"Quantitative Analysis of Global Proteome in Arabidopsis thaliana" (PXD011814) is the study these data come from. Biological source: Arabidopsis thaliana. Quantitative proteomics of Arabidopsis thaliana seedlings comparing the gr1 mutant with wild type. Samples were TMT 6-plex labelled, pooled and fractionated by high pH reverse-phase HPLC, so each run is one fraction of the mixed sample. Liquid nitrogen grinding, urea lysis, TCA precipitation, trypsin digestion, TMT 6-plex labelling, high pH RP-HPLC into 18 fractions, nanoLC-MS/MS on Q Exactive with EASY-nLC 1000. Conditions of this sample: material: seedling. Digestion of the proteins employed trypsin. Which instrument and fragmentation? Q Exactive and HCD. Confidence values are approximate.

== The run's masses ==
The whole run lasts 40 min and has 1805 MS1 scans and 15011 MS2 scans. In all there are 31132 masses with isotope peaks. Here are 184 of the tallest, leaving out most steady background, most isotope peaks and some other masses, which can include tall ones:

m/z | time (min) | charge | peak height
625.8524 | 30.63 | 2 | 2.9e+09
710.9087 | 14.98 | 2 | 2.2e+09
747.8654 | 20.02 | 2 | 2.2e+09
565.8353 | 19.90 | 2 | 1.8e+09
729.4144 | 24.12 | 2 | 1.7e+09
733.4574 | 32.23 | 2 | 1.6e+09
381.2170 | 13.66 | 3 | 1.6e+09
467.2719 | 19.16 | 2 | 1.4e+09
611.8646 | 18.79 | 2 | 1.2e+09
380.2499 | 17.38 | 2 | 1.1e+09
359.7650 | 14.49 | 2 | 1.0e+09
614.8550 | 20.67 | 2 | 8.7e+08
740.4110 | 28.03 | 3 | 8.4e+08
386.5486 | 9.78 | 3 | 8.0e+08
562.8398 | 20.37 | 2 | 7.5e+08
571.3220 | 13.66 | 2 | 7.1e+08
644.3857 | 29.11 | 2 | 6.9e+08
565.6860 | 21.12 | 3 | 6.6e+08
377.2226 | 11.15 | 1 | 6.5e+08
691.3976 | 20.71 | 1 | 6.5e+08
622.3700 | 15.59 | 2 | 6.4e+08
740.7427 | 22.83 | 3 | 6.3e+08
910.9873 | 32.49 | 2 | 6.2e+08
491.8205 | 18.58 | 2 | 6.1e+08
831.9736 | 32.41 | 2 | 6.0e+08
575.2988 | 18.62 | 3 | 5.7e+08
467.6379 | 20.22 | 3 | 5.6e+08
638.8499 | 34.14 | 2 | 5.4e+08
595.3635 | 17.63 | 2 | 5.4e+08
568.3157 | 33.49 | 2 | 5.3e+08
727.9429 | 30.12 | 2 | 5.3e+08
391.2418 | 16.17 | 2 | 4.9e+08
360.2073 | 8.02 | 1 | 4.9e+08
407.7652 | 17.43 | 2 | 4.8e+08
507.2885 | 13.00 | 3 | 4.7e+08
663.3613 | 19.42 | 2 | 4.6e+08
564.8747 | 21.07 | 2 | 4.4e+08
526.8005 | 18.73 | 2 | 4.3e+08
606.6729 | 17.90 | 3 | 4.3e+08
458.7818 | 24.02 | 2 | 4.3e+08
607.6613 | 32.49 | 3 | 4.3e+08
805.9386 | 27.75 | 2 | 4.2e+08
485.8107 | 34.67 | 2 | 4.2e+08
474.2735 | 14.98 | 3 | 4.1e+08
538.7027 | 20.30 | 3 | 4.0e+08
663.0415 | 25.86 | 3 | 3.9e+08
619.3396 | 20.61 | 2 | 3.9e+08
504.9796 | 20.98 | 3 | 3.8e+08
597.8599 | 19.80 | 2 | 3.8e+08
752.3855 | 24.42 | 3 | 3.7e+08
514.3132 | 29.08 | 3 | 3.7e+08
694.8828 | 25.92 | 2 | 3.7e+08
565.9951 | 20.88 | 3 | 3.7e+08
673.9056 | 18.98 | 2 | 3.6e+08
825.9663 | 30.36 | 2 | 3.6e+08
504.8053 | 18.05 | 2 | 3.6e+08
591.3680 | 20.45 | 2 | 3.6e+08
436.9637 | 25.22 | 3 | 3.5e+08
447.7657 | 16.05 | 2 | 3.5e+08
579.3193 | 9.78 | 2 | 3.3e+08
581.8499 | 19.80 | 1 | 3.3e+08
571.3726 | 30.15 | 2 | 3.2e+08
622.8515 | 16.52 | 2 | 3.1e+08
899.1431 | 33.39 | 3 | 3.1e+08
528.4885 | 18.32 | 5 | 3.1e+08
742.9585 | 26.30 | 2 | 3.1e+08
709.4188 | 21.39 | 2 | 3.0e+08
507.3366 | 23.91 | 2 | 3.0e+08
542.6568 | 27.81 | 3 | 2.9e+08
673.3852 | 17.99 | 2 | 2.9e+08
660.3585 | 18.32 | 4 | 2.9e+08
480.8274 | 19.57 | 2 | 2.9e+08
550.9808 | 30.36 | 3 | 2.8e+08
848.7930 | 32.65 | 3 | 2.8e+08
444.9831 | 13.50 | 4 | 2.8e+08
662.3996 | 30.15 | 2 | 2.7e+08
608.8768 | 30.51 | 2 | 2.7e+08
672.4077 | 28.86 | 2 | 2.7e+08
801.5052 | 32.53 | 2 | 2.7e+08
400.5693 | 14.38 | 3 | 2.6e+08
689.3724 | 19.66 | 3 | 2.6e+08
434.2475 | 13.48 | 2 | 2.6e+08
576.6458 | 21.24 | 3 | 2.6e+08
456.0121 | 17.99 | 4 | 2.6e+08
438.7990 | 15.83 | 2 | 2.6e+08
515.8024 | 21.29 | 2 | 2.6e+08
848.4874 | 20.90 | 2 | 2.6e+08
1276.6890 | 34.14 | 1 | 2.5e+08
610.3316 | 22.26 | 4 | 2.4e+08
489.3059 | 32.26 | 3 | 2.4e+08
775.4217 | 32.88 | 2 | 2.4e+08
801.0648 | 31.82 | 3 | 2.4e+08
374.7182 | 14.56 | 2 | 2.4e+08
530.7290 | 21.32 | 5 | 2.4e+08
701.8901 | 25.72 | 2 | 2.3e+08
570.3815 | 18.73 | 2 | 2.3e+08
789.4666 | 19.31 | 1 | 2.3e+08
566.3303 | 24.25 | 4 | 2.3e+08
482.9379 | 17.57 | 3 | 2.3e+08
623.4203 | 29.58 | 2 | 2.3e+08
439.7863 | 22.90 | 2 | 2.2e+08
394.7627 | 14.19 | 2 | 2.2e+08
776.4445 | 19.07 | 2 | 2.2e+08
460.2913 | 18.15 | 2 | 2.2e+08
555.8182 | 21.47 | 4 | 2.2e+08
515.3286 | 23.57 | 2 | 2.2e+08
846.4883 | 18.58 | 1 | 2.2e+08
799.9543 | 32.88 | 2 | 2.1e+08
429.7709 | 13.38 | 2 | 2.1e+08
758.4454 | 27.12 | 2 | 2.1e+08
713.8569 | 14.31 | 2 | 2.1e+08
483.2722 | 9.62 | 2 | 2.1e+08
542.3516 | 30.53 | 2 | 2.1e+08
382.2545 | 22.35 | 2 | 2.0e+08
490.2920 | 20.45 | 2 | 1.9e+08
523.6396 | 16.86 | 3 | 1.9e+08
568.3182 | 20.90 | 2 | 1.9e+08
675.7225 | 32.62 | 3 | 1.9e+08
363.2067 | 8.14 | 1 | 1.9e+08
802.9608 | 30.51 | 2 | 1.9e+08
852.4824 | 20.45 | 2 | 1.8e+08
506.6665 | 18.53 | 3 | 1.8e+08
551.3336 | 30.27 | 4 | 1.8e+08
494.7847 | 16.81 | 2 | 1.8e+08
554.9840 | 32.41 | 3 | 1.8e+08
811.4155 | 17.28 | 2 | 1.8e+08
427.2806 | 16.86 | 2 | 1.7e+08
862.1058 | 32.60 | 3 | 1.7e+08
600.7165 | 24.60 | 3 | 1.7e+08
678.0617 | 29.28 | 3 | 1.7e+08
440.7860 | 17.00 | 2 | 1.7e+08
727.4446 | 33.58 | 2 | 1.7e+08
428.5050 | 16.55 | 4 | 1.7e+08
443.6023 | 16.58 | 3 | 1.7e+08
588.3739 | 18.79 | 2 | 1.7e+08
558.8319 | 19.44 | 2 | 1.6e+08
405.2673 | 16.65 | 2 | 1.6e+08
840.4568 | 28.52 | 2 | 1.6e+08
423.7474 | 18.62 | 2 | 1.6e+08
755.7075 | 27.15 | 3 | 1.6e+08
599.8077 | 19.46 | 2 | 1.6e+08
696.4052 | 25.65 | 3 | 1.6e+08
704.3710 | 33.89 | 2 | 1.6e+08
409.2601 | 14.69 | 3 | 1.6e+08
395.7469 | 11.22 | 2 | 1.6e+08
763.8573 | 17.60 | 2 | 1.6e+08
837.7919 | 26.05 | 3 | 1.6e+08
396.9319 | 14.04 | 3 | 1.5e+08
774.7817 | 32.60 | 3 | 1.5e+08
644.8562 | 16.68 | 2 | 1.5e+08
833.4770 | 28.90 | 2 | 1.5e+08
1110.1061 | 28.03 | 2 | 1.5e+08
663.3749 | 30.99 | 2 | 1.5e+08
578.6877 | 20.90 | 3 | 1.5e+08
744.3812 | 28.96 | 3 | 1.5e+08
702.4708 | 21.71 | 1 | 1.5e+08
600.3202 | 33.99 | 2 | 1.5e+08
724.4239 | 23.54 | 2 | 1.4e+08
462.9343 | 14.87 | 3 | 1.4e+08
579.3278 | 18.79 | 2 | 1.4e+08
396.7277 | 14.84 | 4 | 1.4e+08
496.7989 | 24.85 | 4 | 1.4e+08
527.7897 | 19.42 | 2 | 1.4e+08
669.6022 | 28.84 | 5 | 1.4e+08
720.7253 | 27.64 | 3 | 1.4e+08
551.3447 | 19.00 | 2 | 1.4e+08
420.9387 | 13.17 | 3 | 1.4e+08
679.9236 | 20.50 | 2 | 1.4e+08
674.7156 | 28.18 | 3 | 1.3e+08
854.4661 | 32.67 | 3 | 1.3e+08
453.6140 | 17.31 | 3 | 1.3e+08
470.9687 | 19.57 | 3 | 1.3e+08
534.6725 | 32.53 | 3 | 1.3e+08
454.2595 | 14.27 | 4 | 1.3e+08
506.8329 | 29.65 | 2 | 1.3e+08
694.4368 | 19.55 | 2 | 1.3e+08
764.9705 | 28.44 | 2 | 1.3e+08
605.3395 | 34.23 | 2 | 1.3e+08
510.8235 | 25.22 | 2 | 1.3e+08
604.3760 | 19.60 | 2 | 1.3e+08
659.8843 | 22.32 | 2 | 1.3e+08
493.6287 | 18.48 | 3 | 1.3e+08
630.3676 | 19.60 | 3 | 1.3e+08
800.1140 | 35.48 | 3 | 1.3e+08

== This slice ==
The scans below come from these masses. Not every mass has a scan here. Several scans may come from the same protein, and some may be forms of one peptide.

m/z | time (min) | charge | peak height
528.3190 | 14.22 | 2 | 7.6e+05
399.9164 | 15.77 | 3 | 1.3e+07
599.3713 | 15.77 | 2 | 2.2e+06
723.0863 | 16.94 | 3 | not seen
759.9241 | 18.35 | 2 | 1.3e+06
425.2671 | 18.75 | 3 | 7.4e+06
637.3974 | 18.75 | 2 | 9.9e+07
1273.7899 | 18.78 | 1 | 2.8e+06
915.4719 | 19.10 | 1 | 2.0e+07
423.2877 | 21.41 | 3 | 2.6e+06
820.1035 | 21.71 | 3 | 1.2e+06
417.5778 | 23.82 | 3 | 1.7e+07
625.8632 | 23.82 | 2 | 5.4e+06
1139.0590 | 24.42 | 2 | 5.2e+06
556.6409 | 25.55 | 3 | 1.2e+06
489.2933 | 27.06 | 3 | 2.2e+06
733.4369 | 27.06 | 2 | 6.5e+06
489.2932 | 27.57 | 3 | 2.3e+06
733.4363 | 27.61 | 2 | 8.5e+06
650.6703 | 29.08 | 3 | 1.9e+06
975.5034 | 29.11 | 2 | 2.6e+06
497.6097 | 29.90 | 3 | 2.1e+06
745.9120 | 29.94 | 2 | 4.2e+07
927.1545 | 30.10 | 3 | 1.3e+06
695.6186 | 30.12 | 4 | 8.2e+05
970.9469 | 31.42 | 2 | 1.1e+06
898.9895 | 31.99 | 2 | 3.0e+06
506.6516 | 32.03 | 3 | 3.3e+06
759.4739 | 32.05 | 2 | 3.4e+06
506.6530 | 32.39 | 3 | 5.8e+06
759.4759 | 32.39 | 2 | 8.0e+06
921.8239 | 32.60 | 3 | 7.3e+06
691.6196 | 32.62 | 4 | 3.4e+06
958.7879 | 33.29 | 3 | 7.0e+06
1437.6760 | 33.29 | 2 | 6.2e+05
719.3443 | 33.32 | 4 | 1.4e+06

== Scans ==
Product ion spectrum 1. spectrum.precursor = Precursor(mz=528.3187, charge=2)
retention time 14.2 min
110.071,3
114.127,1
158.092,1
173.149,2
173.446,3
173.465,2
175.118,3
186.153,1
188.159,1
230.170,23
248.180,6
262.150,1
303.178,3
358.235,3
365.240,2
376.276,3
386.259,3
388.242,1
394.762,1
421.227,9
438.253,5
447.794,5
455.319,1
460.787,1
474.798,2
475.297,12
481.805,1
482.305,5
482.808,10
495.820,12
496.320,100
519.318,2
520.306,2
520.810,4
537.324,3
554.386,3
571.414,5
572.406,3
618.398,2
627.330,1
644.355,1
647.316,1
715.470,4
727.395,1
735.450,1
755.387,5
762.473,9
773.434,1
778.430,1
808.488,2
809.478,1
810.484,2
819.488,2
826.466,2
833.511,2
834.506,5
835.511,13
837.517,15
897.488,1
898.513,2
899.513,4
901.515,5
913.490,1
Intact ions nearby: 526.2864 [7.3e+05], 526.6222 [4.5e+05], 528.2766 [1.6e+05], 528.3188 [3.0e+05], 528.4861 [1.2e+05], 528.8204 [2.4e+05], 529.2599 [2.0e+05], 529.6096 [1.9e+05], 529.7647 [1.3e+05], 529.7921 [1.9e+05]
Ranked matches: unknown

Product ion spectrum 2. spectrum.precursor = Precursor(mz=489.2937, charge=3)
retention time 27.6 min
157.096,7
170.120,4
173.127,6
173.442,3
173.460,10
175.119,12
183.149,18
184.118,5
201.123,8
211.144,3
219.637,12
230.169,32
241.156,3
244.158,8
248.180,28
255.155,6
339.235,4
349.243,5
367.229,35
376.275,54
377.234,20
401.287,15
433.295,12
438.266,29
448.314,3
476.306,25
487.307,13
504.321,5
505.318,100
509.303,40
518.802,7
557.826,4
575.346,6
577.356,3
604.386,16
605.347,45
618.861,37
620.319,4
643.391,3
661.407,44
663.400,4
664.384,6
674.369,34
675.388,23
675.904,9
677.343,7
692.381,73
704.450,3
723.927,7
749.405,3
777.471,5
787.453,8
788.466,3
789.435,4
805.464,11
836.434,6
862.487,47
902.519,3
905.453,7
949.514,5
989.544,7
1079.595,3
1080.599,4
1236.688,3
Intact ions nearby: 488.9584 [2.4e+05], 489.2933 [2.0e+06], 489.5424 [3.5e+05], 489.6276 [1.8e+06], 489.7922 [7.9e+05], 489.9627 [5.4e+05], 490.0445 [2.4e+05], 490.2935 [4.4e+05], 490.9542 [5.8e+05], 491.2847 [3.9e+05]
Ranked matches:
1. [TMT6plex]-FVESLGVEK[TMT6plex] 0.99
Fragment annotation:
157.096,int GV
173.127,int SL-CO
201.123,int SL
230.169,whole tag
244.158,y2-H2O^2
349.243,a1
376.275,y1
377.234,b1
448.314,a2
476.306,b2
487.307,y2-H2O
505.318,y2
577.356,a3
604.386,y3
605.347,b3
643.391,y4-H2O
661.407,y4
664.384,a4
674.369,b4-H2O
692.381,b4
777.471,a5
787.453,b5-H2O
805.464,b5
862.487,b6

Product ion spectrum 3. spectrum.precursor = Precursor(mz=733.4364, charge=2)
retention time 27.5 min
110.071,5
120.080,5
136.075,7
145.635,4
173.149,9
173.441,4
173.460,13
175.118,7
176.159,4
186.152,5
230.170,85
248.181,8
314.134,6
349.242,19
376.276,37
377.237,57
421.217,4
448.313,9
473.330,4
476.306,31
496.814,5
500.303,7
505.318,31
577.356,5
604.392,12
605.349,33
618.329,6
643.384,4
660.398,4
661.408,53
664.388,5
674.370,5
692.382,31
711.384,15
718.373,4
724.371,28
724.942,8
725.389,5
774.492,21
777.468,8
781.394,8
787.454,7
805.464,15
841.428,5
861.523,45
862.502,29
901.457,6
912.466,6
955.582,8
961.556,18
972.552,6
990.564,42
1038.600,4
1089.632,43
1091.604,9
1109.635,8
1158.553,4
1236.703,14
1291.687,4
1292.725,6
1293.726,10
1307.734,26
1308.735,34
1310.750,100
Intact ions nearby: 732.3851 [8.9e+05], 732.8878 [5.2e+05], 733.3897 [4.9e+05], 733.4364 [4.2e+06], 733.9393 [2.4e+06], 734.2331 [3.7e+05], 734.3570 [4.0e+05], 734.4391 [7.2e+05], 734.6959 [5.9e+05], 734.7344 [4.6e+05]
The same neutral mass as scan 2, at another charge and at about the same time. Shared peaks include that scan's b2, b3, b4, b5, y1, y2, y3 and y4.
Ranked matches:
1. [TMT6plex]-FVESLGVEK[TMT6plex] 0.99
Fragment annotation:
120.080,Imm-F
230.170,whole tag
349.242,a1
376.276,y1
377.237,b1
448.313,a2
476.306,b2
505.318,y2
577.356,a3
604.392,y3
605.349,b3
661.408,y4
664.388,a4
674.370,b4-H2O
692.382,b4
774.492,y5
777.468,a5
787.454,b5-H2O
805.464,b5
861.523,y6
961.556,b7
972.552,y7-H2O
990.564,y7
1089.632,y8

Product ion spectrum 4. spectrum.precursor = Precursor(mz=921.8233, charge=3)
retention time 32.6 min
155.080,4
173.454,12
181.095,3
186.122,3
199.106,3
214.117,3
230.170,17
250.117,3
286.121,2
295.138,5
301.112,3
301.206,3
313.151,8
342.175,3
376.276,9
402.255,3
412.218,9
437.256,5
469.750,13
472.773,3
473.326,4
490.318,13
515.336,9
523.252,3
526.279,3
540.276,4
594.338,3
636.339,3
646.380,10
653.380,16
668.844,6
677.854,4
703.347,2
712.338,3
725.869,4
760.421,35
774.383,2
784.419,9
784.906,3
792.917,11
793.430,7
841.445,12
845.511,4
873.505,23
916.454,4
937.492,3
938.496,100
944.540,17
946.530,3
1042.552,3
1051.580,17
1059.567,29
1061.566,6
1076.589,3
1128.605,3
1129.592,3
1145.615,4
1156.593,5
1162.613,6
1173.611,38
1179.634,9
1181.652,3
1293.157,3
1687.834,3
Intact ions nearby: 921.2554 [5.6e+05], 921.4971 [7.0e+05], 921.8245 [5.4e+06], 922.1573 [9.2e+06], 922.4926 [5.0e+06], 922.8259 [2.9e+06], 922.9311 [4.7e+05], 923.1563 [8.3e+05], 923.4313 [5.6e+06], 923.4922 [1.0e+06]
Ranked matches:
1. [TMT6plex]-ATLMNIADNPTNVQLPGMYNK[TMT6plex] 0.99
Fragment annotation:
155.080,int PG
181.095,int PT-H2O
186.122,int NV-CO
199.106,int PT
214.117,int NV
230.170,whole tag
286.121,int PGM
295.138,int NPT-H2O
301.112,int ADN
301.206,b1
313.151,int NPT
342.175,int NVQ
376.276,y1
402.255,b2
412.218,int PTNV
469.750,y6^2
490.318,y2
515.336,b3
540.276,int PTNVQ
646.380,b4
653.380,y3
760.421,b5
784.419,y4
841.445,y5
845.511,a6
873.505,b6
938.496,y6
944.540,b7
1042.552,b8-NH3
1051.580,y7
1059.567,b8
1145.615,a9
1156.593,b9-NH3
1162.613,y8-NH3
1173.611,b9
1179.634,y8

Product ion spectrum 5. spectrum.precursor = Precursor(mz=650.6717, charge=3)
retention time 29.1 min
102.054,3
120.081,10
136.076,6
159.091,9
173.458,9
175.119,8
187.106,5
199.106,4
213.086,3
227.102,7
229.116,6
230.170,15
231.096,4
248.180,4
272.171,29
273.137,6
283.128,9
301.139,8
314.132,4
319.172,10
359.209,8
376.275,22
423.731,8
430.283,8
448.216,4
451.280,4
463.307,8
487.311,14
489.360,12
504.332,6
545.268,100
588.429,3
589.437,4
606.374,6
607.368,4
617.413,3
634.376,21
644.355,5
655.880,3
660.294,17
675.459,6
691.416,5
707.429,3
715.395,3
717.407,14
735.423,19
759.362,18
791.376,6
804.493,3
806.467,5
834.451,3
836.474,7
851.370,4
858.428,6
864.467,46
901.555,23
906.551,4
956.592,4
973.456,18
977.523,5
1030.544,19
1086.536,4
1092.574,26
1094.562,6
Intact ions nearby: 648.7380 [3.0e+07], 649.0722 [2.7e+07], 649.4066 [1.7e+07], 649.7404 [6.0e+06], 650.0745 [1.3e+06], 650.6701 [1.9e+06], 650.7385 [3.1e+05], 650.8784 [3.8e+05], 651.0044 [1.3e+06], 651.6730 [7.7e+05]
Ranked matches:
1. [TMT6plex]-TVGFTEIDVVDPESGR 0.99
Fragment annotation:
102.054,Imm-E
120.081,Imm-F
175.119,y1
199.106,int PE-CO
213.086,int DP
227.102,int PE
229.116,int ID
230.170,whole tag
231.096,int TE
273.137,y5^2
314.132,int PES
319.172,y3
430.283,b2
448.216,y4
487.311,b3
545.268,y5
634.376,b4
660.294,y6
707.429,a5
717.407,b5-H2O
735.423,b5
759.362,y7
836.474,a6
858.428,y8
864.467,b6
973.456,y9
1086.536,y10
1092.574,b8

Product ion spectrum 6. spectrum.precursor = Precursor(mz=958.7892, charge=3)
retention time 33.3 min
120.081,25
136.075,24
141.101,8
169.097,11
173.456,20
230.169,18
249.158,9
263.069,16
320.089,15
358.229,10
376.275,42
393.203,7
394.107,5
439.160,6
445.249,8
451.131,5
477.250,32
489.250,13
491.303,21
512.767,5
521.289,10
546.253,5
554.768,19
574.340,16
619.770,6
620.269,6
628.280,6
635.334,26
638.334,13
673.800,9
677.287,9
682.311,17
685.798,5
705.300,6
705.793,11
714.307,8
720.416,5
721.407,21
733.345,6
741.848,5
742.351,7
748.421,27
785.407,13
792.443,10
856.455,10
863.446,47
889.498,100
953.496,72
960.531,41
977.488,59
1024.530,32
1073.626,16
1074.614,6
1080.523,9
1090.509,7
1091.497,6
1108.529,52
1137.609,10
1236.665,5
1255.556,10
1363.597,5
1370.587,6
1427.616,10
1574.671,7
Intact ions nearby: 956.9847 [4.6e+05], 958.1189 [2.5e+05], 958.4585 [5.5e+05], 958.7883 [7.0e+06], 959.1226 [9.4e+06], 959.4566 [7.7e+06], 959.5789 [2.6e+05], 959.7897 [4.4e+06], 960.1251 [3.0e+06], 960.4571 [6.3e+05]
Ranked matches:
1. [TMT6plex]-QYNLDNMM[Oxidation]DGFYIAPAFM[Oxidation]DK[TMT6plex] 0.99
Fragment annotation:
120.081,Imm-F
136.075,Imm-Y
141.101,int AP-CO
169.097,int AP
230.169,whole tag
263.069,int M[Oxidation]D
320.089,int M[Oxidation]DG
358.229,b1
376.275,y1
393.203,y4^2
394.107,int MM[Oxidation]D
445.249,y6-CH4SO^2
451.131,int MM[Oxidation]DG
477.250,y6^2
491.303,y2
512.767,y7^2
521.289,b2
574.340,y3-CH4SO
635.334,b3
638.334,y3
721.407,y4-CH4SO
748.421,b4
785.407,y4
792.443,y5-CH4SO
856.455,y5
863.446,b5
889.498,y6-CH4SO
953.496,y6
960.531,y7-CH4SO
977.488,b6
1024.530,y7
1090.509,b7-H2O
1091.497,b7-NH3
1108.529,b7
1137.609,y8
1255.556,b8
1370.587,b9
1427.616,b10
1574.671,b11

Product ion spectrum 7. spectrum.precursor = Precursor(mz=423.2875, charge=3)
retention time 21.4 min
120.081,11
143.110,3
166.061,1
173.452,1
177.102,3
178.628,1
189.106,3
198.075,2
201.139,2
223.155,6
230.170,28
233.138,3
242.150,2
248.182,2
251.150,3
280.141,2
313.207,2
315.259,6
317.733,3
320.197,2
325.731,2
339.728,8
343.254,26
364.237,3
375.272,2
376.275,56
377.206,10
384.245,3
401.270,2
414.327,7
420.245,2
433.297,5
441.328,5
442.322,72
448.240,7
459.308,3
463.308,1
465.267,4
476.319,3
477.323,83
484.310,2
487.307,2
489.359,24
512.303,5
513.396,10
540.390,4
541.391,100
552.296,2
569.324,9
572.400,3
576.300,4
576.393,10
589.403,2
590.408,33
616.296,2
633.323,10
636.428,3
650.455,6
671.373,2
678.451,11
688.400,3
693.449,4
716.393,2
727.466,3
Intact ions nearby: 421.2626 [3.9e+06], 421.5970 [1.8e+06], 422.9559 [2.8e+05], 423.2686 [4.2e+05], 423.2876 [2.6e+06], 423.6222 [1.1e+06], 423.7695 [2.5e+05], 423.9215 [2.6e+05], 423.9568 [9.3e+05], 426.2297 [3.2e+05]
Ranked matches:
1. [TMT6plex]-LVVHITK[TMT6plex] 0.99
Fragment annotation:
223.155,int HI-CO
230.170,whole tag
251.150,int HI
315.259,a1
339.728,b4^2
343.254,b1
364.237,y4^2
376.275,y1
414.327,a2
442.322,b2
459.308,y2-H2O
463.308,y6^2
477.323,y2
513.396,a3
541.391,b3
572.400,y3-H2O
590.408,y3
650.455,a4
678.451,b4
727.466,y4
Probably co-isolated: [TMT6plex]-M[Oxidation]AQGFLK[TMT6plex], 3+, precursor 423.59. Ions: b2 448.240, y2 489.359, b3 576.300, b4 633.323, y3 636.428, y4 693.449

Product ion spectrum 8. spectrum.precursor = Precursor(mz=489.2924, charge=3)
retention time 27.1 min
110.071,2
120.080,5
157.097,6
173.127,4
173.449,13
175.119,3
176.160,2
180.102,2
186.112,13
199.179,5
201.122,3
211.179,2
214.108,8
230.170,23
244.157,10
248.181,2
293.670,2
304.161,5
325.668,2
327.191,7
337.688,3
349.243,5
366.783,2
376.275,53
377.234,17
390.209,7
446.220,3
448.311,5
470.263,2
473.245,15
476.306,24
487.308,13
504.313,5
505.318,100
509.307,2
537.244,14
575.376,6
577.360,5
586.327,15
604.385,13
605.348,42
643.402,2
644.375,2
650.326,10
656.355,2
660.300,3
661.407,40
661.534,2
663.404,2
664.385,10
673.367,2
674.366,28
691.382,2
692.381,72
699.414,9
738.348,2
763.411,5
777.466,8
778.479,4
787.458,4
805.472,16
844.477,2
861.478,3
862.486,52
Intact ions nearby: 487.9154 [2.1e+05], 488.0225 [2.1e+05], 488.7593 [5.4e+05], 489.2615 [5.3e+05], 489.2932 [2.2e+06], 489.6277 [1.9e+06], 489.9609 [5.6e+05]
The same neutral mass as scan 3, in a different charge state and at about the same time. The peaks in common include scan 3's b2, b3, b4, b5, y1, y2, y3 and y4.
Ranked matches:
1. [TMT6plex]-FVESLGVEK[TMT6plex] 0.99
Fragment annotation:
120.080,Imm-F
157.097,int GV
173.127,int SL-CO
201.122,int SL
230.170,whole tag
244.157,y2-H2O^2
349.243,a1
376.275,y1
377.234,b1
448.311,a2
476.306,b2
487.308,y2-H2O
505.318,y2
604.385,y3
605.348,b3
643.402,y4-H2O
644.375,y4-NH3
661.407,y4
664.385,a4
674.366,b4-H2O
692.381,b4
777.466,a5
787.458,b5-H2O
805.472,b5
844.477,b6-H2O
862.486,b6

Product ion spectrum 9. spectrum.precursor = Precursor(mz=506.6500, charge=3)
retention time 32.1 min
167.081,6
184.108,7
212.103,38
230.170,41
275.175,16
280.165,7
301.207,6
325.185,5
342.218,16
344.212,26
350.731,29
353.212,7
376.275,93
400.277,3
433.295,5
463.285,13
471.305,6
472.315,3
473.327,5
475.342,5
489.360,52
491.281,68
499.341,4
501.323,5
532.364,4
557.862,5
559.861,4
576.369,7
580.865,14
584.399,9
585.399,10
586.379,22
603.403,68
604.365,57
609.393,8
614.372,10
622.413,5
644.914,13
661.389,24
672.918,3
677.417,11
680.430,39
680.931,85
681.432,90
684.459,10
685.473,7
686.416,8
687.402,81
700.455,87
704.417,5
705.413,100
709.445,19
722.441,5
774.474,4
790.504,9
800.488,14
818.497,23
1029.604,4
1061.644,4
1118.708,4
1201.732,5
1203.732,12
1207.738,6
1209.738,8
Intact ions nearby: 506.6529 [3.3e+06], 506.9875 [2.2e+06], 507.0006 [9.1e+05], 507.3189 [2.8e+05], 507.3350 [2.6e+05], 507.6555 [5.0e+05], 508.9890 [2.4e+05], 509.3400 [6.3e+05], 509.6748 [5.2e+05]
Ranked matches:
1. [TMT6plex]-NFLTLPNIK[TMT6plex] 0.90
Fragment annotation:
184.108,int PN-CO
212.103,int PN
230.170,whole tag
325.185,int LPN
342.218,y4-NH3^2
344.212,b1
350.731,y4^2
376.275,y1
463.285,a2
489.360,y2
491.281,b2
576.369,a3
586.379,y3-NH3
603.403,y3
604.365,b3
677.417,a4
687.402,b4-H2O
700.455,y4
705.413,b4
790.504,a5
800.488,b5-H2O
818.497,b5

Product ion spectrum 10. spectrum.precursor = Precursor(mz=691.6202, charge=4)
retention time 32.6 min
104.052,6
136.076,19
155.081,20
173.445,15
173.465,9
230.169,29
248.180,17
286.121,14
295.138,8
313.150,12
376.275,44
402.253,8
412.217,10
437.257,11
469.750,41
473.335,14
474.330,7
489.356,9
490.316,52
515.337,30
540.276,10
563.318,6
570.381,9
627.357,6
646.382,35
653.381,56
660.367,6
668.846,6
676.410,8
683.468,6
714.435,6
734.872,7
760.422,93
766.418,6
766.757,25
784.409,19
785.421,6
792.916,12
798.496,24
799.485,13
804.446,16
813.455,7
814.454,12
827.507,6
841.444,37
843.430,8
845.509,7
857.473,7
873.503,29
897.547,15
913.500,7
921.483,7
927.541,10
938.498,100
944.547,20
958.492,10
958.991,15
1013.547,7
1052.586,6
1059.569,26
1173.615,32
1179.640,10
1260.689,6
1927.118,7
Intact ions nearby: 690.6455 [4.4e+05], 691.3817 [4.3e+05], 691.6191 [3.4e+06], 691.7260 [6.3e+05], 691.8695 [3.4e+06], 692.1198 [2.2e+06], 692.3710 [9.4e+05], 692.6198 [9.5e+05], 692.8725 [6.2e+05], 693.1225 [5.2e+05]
The same neutral mass as scan 4, at another charge and at about the same time. The peaks in common include scan 4's y1, y2, y3, y4, y5, y6, y6^2 and y8.
Ranked matches:
1. [TMT6plex]-ATLMNIADNPTNVQLPGMYNK[TMT6plex] 0.99
Fragment annotation:
104.052,Imm-M
136.076,Imm-Y
155.081,int PG
230.169,whole tag
286.121,int PGM
295.138,int NPT-H2O
313.150,int NPT
376.275,y1
402.253,b2
412.217,int PTNV
469.750,y6^2
490.316,y2
515.337,b3
540.276,int PTNVQ
646.382,b4
653.381,y3
760.422,b5
784.409,y4
841.444,y5
845.509,a6
873.503,b6
921.483,y6-NH3
938.498,y6
944.547,b7
1059.569,b8
1173.615,b9
1179.640,y8

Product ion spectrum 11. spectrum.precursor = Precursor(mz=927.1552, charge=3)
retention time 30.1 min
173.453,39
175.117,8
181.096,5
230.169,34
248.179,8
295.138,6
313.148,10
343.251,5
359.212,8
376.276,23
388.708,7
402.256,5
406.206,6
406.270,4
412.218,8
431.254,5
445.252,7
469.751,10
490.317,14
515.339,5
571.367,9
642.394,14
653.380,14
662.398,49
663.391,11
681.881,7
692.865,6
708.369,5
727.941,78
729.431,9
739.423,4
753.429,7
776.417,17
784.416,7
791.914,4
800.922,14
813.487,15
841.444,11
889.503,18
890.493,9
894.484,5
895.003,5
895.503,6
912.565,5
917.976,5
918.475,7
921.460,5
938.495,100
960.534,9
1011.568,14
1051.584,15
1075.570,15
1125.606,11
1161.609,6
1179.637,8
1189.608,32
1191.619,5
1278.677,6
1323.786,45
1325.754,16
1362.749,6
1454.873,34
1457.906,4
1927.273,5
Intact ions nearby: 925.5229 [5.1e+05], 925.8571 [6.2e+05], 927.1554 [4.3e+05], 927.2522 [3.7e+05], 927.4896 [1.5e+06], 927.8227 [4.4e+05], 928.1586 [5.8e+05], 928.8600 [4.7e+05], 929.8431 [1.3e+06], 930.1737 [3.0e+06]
Compared with scan 10, this peptide measures about 15.99 Da heavier. Shared peaks include scan 10's y1, y2, y3, y4, y5, y6, y6^2 and y8. Moved by the same mass: that scan's b5 to 776.417, b6 to 889.503, b7 to 960.534, b8 to 1075.570, b9 to 1189.608.
Ranked matches:
1. [TMT6plex]-ATLM[Oxidation]NIADNPTNVQLPGMYNK[TMT6plex] 0.99
Fragment annotation:
230.169,whole tag
295.138,int NPT-H2O
313.148,int NPT
376.276,y1
402.256,b2
412.218,int PTNV
469.751,y6^2
490.317,y2
515.339,b3
653.380,y3
776.417,b5
784.416,y4
841.444,y5
889.503,b6
921.460,y6-NH3
938.495,y6
960.534,b7
1011.568,b8-CH4SO
1051.584,y7
1075.570,b8
1125.606,b9-CH4SO
1161.609,a9
1179.637,y8
1189.608,b9

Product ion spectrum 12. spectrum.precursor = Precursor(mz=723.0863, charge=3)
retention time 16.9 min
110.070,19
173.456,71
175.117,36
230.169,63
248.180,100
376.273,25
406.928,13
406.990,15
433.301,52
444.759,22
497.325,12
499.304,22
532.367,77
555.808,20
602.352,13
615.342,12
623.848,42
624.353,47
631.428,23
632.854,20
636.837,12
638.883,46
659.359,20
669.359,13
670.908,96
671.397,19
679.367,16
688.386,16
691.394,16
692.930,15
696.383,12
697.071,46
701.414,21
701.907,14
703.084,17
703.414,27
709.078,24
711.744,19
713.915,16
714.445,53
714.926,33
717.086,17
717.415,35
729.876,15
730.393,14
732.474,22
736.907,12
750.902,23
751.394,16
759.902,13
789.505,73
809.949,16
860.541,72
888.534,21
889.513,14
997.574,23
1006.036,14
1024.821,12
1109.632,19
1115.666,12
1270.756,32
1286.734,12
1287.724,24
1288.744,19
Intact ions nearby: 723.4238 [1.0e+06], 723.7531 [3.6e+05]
Ranked matches: no reliable match

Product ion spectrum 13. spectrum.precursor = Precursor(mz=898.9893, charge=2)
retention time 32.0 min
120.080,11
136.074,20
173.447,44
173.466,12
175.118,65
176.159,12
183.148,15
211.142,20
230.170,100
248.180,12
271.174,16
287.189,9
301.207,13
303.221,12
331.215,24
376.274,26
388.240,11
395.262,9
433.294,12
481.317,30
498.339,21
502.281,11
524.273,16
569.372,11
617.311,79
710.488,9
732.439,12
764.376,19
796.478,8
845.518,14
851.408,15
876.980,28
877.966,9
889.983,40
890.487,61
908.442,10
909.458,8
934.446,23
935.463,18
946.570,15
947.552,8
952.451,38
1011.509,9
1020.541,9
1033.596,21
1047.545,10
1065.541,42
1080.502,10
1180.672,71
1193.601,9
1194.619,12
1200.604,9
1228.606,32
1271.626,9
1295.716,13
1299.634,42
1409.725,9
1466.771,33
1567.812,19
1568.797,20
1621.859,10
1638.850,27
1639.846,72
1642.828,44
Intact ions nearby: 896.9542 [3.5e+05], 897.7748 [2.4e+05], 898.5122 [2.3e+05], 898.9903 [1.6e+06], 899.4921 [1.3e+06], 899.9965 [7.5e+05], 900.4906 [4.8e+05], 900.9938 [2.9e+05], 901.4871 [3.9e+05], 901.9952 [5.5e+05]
Ranked matches:
1. [TMT6plex]-TGNDFSTLYAPLIR 0.99
Fragment annotation:
120.080,Imm-F
136.074,Imm-Y
175.118,y1
183.148,int PL-CO
211.142,int PL
230.170,whole tag
271.174,y2-NH3
303.221,a1
331.215,b1
388.240,b2
395.262,int APLI
481.317,y4-NH3
498.339,y4
502.281,b3
569.372,y5
617.311,b4
732.439,y6
764.376,b5
845.518,y7
851.408,b6
889.983,parent-H2O^2
890.487,parent-NH3^2
934.446,b7-H2O
946.570,y8
952.451,b7
1033.596,y9
1047.545,b8-H2O
1065.541,b8
1180.672,y10
1200.604,a9
1228.606,b9
1295.716,y11
1299.634,b10
1409.725,y12
1466.771,y13

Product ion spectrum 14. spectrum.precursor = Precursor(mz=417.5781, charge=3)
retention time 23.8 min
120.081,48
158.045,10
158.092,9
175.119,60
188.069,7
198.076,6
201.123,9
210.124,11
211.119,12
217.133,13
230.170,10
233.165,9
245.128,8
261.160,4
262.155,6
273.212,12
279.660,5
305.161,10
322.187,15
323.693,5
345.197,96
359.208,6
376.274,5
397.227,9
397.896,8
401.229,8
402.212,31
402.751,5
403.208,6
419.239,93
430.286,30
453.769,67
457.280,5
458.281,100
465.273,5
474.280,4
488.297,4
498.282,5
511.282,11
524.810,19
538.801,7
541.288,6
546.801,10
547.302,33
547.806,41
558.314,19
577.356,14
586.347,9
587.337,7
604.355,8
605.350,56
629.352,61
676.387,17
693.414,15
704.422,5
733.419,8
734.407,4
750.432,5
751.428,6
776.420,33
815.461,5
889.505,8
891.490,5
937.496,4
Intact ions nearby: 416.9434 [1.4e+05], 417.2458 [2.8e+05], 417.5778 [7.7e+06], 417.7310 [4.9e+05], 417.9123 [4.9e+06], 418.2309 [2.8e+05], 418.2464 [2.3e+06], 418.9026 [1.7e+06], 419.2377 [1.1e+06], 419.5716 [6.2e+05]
Ranked matches:
1. [TMT6plex]-DLFARPFR 0.99
Fragment annotation:
120.081,Imm-F
158.092,y1-NH3
175.119,y1
210.124,y3^2
217.133,int PF-CO
230.170,whole tag
233.165,int LF-CO
245.128,int PF
261.160,int LF
279.660,y4-NH3^2
305.161,y2-NH3
322.187,y2
323.693,y5^2
345.197,b1
397.227,y6^2
401.229,y3-H2O
402.212,y3-NH3
419.239,y3
430.286,a2
453.769,y7^2
458.281,b2
465.273,b6^2
488.297,int LFAR
558.314,y4-NH3
577.356,a3
587.337,b3-H2O
605.350,b3
629.352,y5-NH3
676.387,b4
776.420,y6-NH3
815.461,b5-NH3
889.505,y7-NH3

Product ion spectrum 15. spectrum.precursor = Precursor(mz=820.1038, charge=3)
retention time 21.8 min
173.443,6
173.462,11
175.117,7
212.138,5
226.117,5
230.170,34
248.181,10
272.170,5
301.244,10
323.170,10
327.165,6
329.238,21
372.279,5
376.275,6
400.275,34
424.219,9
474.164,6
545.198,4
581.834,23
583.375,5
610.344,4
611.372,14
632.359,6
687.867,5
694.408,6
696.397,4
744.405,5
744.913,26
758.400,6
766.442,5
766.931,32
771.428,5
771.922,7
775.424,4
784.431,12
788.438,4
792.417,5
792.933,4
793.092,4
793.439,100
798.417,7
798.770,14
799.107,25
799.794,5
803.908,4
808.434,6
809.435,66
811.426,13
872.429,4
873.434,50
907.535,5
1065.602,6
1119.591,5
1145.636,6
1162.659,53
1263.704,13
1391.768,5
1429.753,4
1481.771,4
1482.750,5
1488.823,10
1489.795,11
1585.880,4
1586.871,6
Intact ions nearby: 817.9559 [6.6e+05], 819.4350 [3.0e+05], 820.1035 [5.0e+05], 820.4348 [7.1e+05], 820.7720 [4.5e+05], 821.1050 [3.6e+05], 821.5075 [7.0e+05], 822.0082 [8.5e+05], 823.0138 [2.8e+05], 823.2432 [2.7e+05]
Ranked matches:
1. [TMT6plex]-VAPNM[Oxidation]DPPQTPSAFMK[TMT6plex]PR 0.99
Fragment annotation:
175.117,y1
226.117,int PQ
230.170,whole tag
272.170,y2
301.244,a1
323.170,int PPQ
327.165,int PQT
329.238,b1
372.279,a2
400.275,b2
424.219,int PPQT
474.164,int PNM[Oxidation]D
581.834,y8^2
583.375,a4
611.372,b4
632.359,y9^2
687.867,y10-NH3^2
694.408,b5-CH4SO
696.397,y10^2
744.913,y11^2
758.400,b5
784.431,y12-H2O^2
793.439,y12^2
798.770,parent-CH4SO^3
799.107,parent-CH4SO^3 iso1
809.435,b6-CH4SO
873.434,b6
907.535,y5
1065.602,y7
1145.636,y8-NH3
1162.659,y8
1263.704,y9
1391.768,y10
1488.823,y11
1585.880,y12
1586.871,y12 iso1

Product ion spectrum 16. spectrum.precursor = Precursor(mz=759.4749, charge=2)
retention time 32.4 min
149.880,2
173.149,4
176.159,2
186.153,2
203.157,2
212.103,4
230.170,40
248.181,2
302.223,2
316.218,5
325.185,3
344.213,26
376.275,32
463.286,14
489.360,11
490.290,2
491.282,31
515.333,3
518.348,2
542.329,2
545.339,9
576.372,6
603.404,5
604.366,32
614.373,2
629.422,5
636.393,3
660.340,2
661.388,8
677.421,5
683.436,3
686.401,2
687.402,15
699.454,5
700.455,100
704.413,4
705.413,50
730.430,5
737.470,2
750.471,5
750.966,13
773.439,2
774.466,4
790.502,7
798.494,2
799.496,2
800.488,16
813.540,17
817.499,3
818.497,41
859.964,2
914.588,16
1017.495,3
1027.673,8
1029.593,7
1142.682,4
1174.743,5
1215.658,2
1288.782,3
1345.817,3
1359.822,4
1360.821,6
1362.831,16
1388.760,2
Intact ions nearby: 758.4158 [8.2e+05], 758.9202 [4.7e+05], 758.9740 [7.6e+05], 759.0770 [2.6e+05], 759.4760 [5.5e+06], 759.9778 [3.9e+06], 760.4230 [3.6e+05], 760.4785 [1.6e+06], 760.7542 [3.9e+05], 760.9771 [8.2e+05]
Same neutral mass as scan 9, in a different charge state and at about the same time. Recurring here: that scan's b2, b3, b4, b5, y1, y2, y3 and y4.
Ranked matches:
1. [TMT6plex]-NFLTLPNIK[TMT6plex] 0.99
Fragment annotation:
212.103,int PN
230.170,whole tag
316.218,a1
325.185,int LPN
344.213,b1
376.275,y1
463.286,a2
489.360,y2
491.282,b2
576.372,a3
603.404,y3
604.366,b3
677.421,a4
683.436,y4-NH3
687.402,b4-H2O
700.455,y4
705.413,b4
750.471,parent-H2O^2
750.966,parent-NH3^2
790.502,a5
800.488,b5-H2O
813.540,y5
818.497,b5
914.588,y6
1027.673,y7
1029.593,b7
1142.682,b8
1174.743,y8

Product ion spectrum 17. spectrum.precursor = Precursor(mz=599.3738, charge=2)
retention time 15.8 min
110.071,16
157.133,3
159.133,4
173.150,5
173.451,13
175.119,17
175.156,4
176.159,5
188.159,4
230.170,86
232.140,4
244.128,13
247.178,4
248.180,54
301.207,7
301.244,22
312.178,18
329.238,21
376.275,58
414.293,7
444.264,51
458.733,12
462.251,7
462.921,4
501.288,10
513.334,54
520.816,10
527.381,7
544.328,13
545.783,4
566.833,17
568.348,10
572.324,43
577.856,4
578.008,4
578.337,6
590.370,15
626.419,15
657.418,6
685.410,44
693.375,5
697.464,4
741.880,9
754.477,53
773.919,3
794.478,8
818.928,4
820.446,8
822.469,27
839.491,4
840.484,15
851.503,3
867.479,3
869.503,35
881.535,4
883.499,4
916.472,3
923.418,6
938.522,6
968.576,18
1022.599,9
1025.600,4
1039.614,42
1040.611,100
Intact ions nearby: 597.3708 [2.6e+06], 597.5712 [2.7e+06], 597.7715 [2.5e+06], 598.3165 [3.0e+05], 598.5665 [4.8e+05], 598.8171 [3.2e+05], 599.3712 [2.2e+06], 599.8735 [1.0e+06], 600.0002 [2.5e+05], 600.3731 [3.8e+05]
Ranked matches:
1. [TMT6plex]-VN[Deamidated]GAIHK[TMT6plex] 0.99
Fragment annotation:
110.071,Imm-H
230.170,whole tag
301.244,a1
329.238,b1
376.275,y1
444.264,b2
501.288,b3
513.334,y2
544.328,a4
572.324,b4
590.370,parent-H2O^2
626.419,y3
657.418,a5
685.410,b5
697.464,y4
754.477,y5
794.478,a6
822.469,b6
869.503,y6

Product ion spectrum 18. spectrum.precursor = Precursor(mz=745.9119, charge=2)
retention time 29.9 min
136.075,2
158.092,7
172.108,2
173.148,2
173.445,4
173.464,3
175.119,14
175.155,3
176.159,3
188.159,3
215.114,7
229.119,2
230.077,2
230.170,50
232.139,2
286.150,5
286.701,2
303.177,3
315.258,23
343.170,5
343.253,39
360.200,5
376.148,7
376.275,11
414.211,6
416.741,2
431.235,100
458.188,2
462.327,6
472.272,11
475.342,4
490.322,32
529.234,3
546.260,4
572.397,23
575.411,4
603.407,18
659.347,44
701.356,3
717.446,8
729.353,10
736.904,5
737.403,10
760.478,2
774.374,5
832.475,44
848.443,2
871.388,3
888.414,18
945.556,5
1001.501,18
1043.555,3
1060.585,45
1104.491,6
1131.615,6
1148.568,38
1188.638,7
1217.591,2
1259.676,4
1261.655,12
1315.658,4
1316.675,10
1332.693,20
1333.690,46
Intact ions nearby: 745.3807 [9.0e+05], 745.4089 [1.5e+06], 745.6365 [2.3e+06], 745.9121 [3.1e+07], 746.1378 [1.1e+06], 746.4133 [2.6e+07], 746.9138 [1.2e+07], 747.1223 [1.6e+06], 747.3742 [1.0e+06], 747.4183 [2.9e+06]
Ranked matches:
1. [TMT6plex]-LFINDLDAGAGR 0.99
Fragment annotation:
158.092,y1-NH3
175.119,y1
215.114,y2-NH3
229.119,int DL
230.077,int ND
230.170,whole tag
232.139,y2
286.150,y3-NH3
303.177,y3
315.258,a1
343.170,y4-NH3
343.253,b1
360.200,y4
414.211,y5-NH3
431.235,y5
458.188,int NDLD
462.327,a2
490.322,b2
529.234,y6-NH3
546.260,y6
575.411,a3
603.407,b3
659.347,y7
717.446,b4
736.904,parent-H2O^2
737.403,parent-NH3^2
774.374,y8
832.475,b5
871.388,y9-NH3
888.414,y9
945.556,b6
1001.501,y10
1043.555,b7-NH3
1060.585,b7
1131.615,b8
1148.568,y11
1188.638,b9
1259.676,b10

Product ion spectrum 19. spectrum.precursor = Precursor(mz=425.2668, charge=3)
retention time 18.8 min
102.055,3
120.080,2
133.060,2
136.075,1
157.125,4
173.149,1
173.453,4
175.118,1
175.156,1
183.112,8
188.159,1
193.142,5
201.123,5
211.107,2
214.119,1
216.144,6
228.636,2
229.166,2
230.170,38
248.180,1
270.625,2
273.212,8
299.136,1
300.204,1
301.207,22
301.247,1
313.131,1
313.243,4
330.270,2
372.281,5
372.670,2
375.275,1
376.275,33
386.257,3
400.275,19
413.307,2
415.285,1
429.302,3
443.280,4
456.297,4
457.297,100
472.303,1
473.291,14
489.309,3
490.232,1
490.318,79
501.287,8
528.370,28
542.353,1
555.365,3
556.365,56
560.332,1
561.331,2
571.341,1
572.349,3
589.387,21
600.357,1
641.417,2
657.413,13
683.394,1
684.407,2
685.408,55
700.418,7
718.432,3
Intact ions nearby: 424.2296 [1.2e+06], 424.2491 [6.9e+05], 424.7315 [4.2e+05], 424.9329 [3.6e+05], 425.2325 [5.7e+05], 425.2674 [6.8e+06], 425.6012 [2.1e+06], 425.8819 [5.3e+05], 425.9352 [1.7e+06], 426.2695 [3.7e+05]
Ranked matches:
1. [TMT6plex]-AVGVEVNK[TMT6plex] 0.99
Fragment annotation:
102.055,Imm-E
214.119,int VN
230.170,whole tag
273.212,a1
301.207,b1
372.281,a2
376.275,y1
400.275,b2
429.302,a3
457.297,b3
473.291,y2-NH3
490.318,y2
528.370,a4
556.365,b4
589.387,y3
657.413,a5
685.408,b5
700.418,y4-H2O
718.432,y4

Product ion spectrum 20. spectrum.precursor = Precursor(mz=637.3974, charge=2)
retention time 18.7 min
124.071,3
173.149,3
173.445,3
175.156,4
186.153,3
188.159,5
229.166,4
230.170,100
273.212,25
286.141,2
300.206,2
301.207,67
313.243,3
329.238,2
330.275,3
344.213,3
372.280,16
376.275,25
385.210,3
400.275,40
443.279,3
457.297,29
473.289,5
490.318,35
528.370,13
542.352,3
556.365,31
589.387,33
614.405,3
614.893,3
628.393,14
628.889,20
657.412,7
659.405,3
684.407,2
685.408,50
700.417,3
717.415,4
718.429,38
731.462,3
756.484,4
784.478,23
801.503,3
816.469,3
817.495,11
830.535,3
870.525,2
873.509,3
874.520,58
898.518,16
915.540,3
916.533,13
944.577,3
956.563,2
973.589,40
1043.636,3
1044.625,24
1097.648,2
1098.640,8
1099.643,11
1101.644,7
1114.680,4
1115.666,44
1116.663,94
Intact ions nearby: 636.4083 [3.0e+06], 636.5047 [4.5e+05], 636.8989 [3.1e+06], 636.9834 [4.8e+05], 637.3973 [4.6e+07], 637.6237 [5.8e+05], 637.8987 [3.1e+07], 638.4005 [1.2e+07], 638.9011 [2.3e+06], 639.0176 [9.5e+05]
Same neutral mass as scan 19, in a different charge state and at about the same time. Recurring here: scan 19's b2, b3, b4, b5, y1, y2, y3 and y4.
Ranked matches:
1. [TMT6plex]-AVGVEVNK[TMT6plex] 0.99
Fragment annotation:
230.170,whole tag
273.212,a1
286.141,int GVE
301.207,b1
372.280,a2
376.275,y1
385.210,int VGVE
400.275,b2
457.297,b3
473.289,y2-NH3
490.318,y2
528.370,a4
556.365,b4
589.387,y3
628.393,parent-H2O^2
628.889,parent-NH3^2
657.412,a5
685.408,b5
700.417,y4-H2O
718.429,y4
756.484,a6
784.478,b6
817.495,y5
870.525,a7
874.520,y6
898.518,b7
956.563,y7-NH3
973.589,y7

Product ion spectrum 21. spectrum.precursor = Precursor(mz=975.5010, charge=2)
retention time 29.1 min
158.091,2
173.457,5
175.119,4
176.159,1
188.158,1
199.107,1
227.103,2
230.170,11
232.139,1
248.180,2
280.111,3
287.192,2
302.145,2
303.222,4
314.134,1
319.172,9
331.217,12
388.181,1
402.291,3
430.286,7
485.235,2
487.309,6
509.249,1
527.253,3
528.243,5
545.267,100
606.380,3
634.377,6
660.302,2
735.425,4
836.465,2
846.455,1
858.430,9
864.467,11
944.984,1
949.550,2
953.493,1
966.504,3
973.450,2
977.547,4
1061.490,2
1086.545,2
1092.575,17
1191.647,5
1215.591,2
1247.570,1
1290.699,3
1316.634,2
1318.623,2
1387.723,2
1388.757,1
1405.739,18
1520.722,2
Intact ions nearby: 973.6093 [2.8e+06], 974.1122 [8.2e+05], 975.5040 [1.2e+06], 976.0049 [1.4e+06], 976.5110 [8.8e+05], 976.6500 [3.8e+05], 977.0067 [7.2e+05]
Same neutral mass as scan 5, in a different charge state and at about the same time. Shared peaks include scan 5's b8, y1, y3, y5, y6, y8, y9 and y10.
Ranked matches:
1. [TMT6plex]-TVGFTEIDVVDPESGR 0.99
Fragment annotation:
158.091,y1-NH3
175.119,y1
199.107,int PE-CO
227.103,int PE
230.170,whole tag
232.139,y2
302.145,y3-NH3
303.222,a1
314.134,int PES
319.172,y3
331.217,b1
402.291,a2
430.286,b2
487.309,b3
527.253,y5-H2O
528.243,y5-NH3
545.267,y5
606.380,a4
634.377,b4
660.302,y6
735.425,b5
836.465,a6
846.455,b6-H2O
858.430,y8
864.467,b6
949.550,a7
966.504,parent-H2O^2
973.450,y9
977.547,b7
1086.545,y10
1092.575,b8
1191.647,b9
1215.591,y11
1290.699,b10
1316.634,y12
1387.723,b11-H2O
1405.739,b11
1520.722,y14

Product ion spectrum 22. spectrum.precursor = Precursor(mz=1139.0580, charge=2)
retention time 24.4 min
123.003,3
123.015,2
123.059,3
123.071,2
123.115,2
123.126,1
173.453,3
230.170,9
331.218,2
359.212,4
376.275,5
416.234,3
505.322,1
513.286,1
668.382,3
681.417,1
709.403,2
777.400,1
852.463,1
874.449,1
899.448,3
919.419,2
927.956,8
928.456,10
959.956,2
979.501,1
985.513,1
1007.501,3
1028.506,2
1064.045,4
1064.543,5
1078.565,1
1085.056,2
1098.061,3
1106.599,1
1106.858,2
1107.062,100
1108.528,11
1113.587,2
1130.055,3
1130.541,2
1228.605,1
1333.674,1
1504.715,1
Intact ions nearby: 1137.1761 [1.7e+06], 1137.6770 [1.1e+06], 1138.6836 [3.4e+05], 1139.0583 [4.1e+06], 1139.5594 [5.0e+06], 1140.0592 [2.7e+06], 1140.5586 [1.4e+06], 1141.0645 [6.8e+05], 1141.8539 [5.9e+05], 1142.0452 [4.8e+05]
Ranked matches:
1. [TMT6plex]-EGPPVFEQPEM[Oxidation]TYEK[TMT6plex] with a sodium ion in place of a proton (+21.982 Da) (unlocalised) 0.75
Fragment annotation:
230.170,whole tag
331.218,a1
359.212,b1
376.275,y1
416.234,b2
505.322,y2
513.286,b3
668.382,y3
681.417,a5
709.403,b5
852.463,y5-CH4SO
927.956,y14-CH4SO^2
928.456,y14-CH4SO^2 iso1
959.956,y14^2
979.501,a7
1007.501,b7
1078.565,y7-CH4SO
1107.062,parent-CH4SO^2
1130.055,parent-H2O^2
1130.541,parent-NH3^2
1504.715,y10-CH4SO

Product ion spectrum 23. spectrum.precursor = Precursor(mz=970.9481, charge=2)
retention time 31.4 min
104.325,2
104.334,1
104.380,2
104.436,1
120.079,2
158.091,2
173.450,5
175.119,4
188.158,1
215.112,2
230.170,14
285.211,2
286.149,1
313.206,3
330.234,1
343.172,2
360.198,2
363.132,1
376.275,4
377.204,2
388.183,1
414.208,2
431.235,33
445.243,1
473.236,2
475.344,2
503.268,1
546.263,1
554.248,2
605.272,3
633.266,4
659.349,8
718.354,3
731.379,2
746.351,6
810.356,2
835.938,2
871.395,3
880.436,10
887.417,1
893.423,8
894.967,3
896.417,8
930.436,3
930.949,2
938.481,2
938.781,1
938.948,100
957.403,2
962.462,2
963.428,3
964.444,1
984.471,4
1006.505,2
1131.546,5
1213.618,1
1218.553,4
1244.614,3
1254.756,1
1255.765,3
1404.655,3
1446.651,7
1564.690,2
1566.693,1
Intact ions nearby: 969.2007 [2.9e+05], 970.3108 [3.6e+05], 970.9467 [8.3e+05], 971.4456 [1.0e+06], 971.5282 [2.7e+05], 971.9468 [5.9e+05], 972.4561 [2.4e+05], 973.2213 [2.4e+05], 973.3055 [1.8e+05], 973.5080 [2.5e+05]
Compared with scan 18, this peptide measures about 450.07 Da heavier. Recurring here: that scan's y1, y4, y5, y6 and y7.
Ranked matches:
1. [TMT6plex]-M[Oxidation]C[Carbamidomethyl]C[Carbamidomethyl]LFIN[Ammonia-loss]DLDAGAGR 0.70
Fragment annotation:
120.079,Imm-F
158.091,y1-NH3
175.119,y1
215.112,y2-NH3
230.170,whole tag
286.149,y3-NH3
343.172,y4-NH3
360.198,y4
377.204,b1
414.208,y5-NH3
431.235,y5
473.236,b2-CH4SO
546.263,y6
633.266,b3-CH4SO
659.349,y7
746.351,b4-CH4SO
810.356,b4
871.395,y9
893.423,b5-CH4SO
938.948,parent-CH4SO^2
957.403,b5
984.471,y10
1006.505,b6-CH4SO
1131.546,y11
1218.553,b8-CH4SO
1244.614,y12
1404.655,y13
1446.651,b10-CH4SO
1564.690,y14

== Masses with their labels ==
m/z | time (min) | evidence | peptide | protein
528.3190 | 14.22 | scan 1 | no label | -
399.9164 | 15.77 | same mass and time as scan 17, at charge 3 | [TMT6plex]-VN[Deamidated]GAIHK[TMT6plex] | RPL21A (or a close relative)
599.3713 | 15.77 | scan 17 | [TMT6plex]-VN[Deamidated]GAIHK[TMT6plex] | RPL21A (or a close relative)
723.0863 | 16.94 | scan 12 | no label | -
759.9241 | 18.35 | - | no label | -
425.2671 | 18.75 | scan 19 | [TMT6plex]-AVGVEVNK[TMT6plex] | RPL21A (or a close relative)
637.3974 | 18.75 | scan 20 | [TMT6plex]-AVGVEVNK[TMT6plex] | RPL21A (or a close relative)
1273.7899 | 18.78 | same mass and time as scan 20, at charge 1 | [TMT6plex]-AVGVEVNK[TMT6plex] | RPL21A (or a close relative)
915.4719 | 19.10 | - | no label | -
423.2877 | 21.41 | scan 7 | [TMT6plex]-LVVHITK[TMT6plex] | RCA
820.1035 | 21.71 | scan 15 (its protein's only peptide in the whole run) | [TMT6plex]-VAPNM[Oxidation]DPPQTPSAFMK[TMT6plex]PR | At5g47030 (rests on one peptide)
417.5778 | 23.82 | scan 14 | [TMT6plex]-DLFARPFR | RPL21A (or a close relative)
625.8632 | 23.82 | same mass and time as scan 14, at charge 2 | [TMT6plex]-DLFARPFR | RPL21A (or a close relative)
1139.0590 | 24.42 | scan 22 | [TMT6plex]-EGPPVFEQPEM[Oxidation]TYEK[TMT6plex], carrying a sodium ion in place of a proton (+21.982 Da) at an undetermined site (uncertain) | RCA, if the peptide is right
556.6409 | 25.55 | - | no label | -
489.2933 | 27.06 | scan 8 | [TMT6plex]-FVESLGVEK[TMT6plex] | RCA
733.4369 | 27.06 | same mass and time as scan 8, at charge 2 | [TMT6plex]-FVESLGVEK[TMT6plex] | RCA
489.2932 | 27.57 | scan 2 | [TMT6plex]-FVESLGVEK[TMT6plex] | RCA
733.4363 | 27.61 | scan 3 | [TMT6plex]-FVESLGVEK[TMT6plex] | RCA
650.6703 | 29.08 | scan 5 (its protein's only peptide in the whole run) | [TMT6plex]-TVGFTEIDVVDPESGR | AAE5 (rests on one peptide)
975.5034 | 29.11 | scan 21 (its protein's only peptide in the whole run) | [TMT6plex]-TVGFTEIDVVDPESGR | AAE5 (rests on one peptide)
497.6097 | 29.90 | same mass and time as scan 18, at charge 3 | [TMT6plex]-LFINDLDAGAGR | RCA
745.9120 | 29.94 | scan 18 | [TMT6plex]-LFINDLDAGAGR | RCA
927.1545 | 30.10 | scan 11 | [TMT6plex]-ATLM[Oxidation]NIADNPTNVQLPGMYNK[TMT6plex] | RCA
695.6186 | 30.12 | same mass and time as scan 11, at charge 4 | [TMT6plex]-ATLM[Oxidation]NIADNPTNVQLPGMYNK[TMT6plex] | RCA
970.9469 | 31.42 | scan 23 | [TMT6plex]-M[Oxidation]C[Carbamidomethyl]C[Carbamidomethyl]LFIN[Ammonia-loss]DLDAGAGR (uncertain) | RCA, if the peptide is right
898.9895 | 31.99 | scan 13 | [TMT6plex]-TGNDFSTLYAPLIR | RCA
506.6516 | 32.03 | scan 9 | [TMT6plex]-NFLTLPNIK[TMT6plex] | RCA
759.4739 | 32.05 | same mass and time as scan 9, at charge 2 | [TMT6plex]-NFLTLPNIK[TMT6plex] | RCA
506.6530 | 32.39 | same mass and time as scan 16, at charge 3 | [TMT6plex]-NFLTLPNIK[TMT6plex] | RCA
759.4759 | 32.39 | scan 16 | [TMT6plex]-NFLTLPNIK[TMT6plex] | RCA
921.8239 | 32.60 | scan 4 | [TMT6plex]-ATLMNIADNPTNVQLPGMYNK[TMT6plex] | RCA
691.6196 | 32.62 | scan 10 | [TMT6plex]-ATLMNIADNPTNVQLPGMYNK[TMT6plex] | RCA
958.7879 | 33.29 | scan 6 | [TMT6plex]-QYNLDNMM[Oxidation]DGFYIAPAFM[Oxidation]DK[TMT6plex] | RCA
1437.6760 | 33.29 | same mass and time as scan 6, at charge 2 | [TMT6plex]-QYNLDNMM[Oxidation]DGFYIAPAFM[Oxidation]DK[TMT6plex] | RCA
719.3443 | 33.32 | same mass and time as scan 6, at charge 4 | [TMT6plex]-QYNLDNMM[Oxidation]DGFYIAPAFM[Oxidation]DK[TMT6plex] | RCA

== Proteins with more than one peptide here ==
- Scans 2, 3, 4, 6, 7, 8, 9, 10, 11, 13, 16 and 18: 7 peptides of Ribulose bisphosphate carboxylase/oxygenase activase, chloroplastic (RCA, P10896). These scans cover residues 121-156, 225-236, 252-272, 283-296 and 360-368 of its 474 residues. Scans 22 and 23 may belong here too.
- Scans 14, 17, 19 and 20: 3 peptides of Large ribosomal subunit protein eL21z/eL21y (RPL21A, Q43291). These scans cover residues 13-20, 44-50 and 71-78 of its 164 residues. Each could also come from a close relative.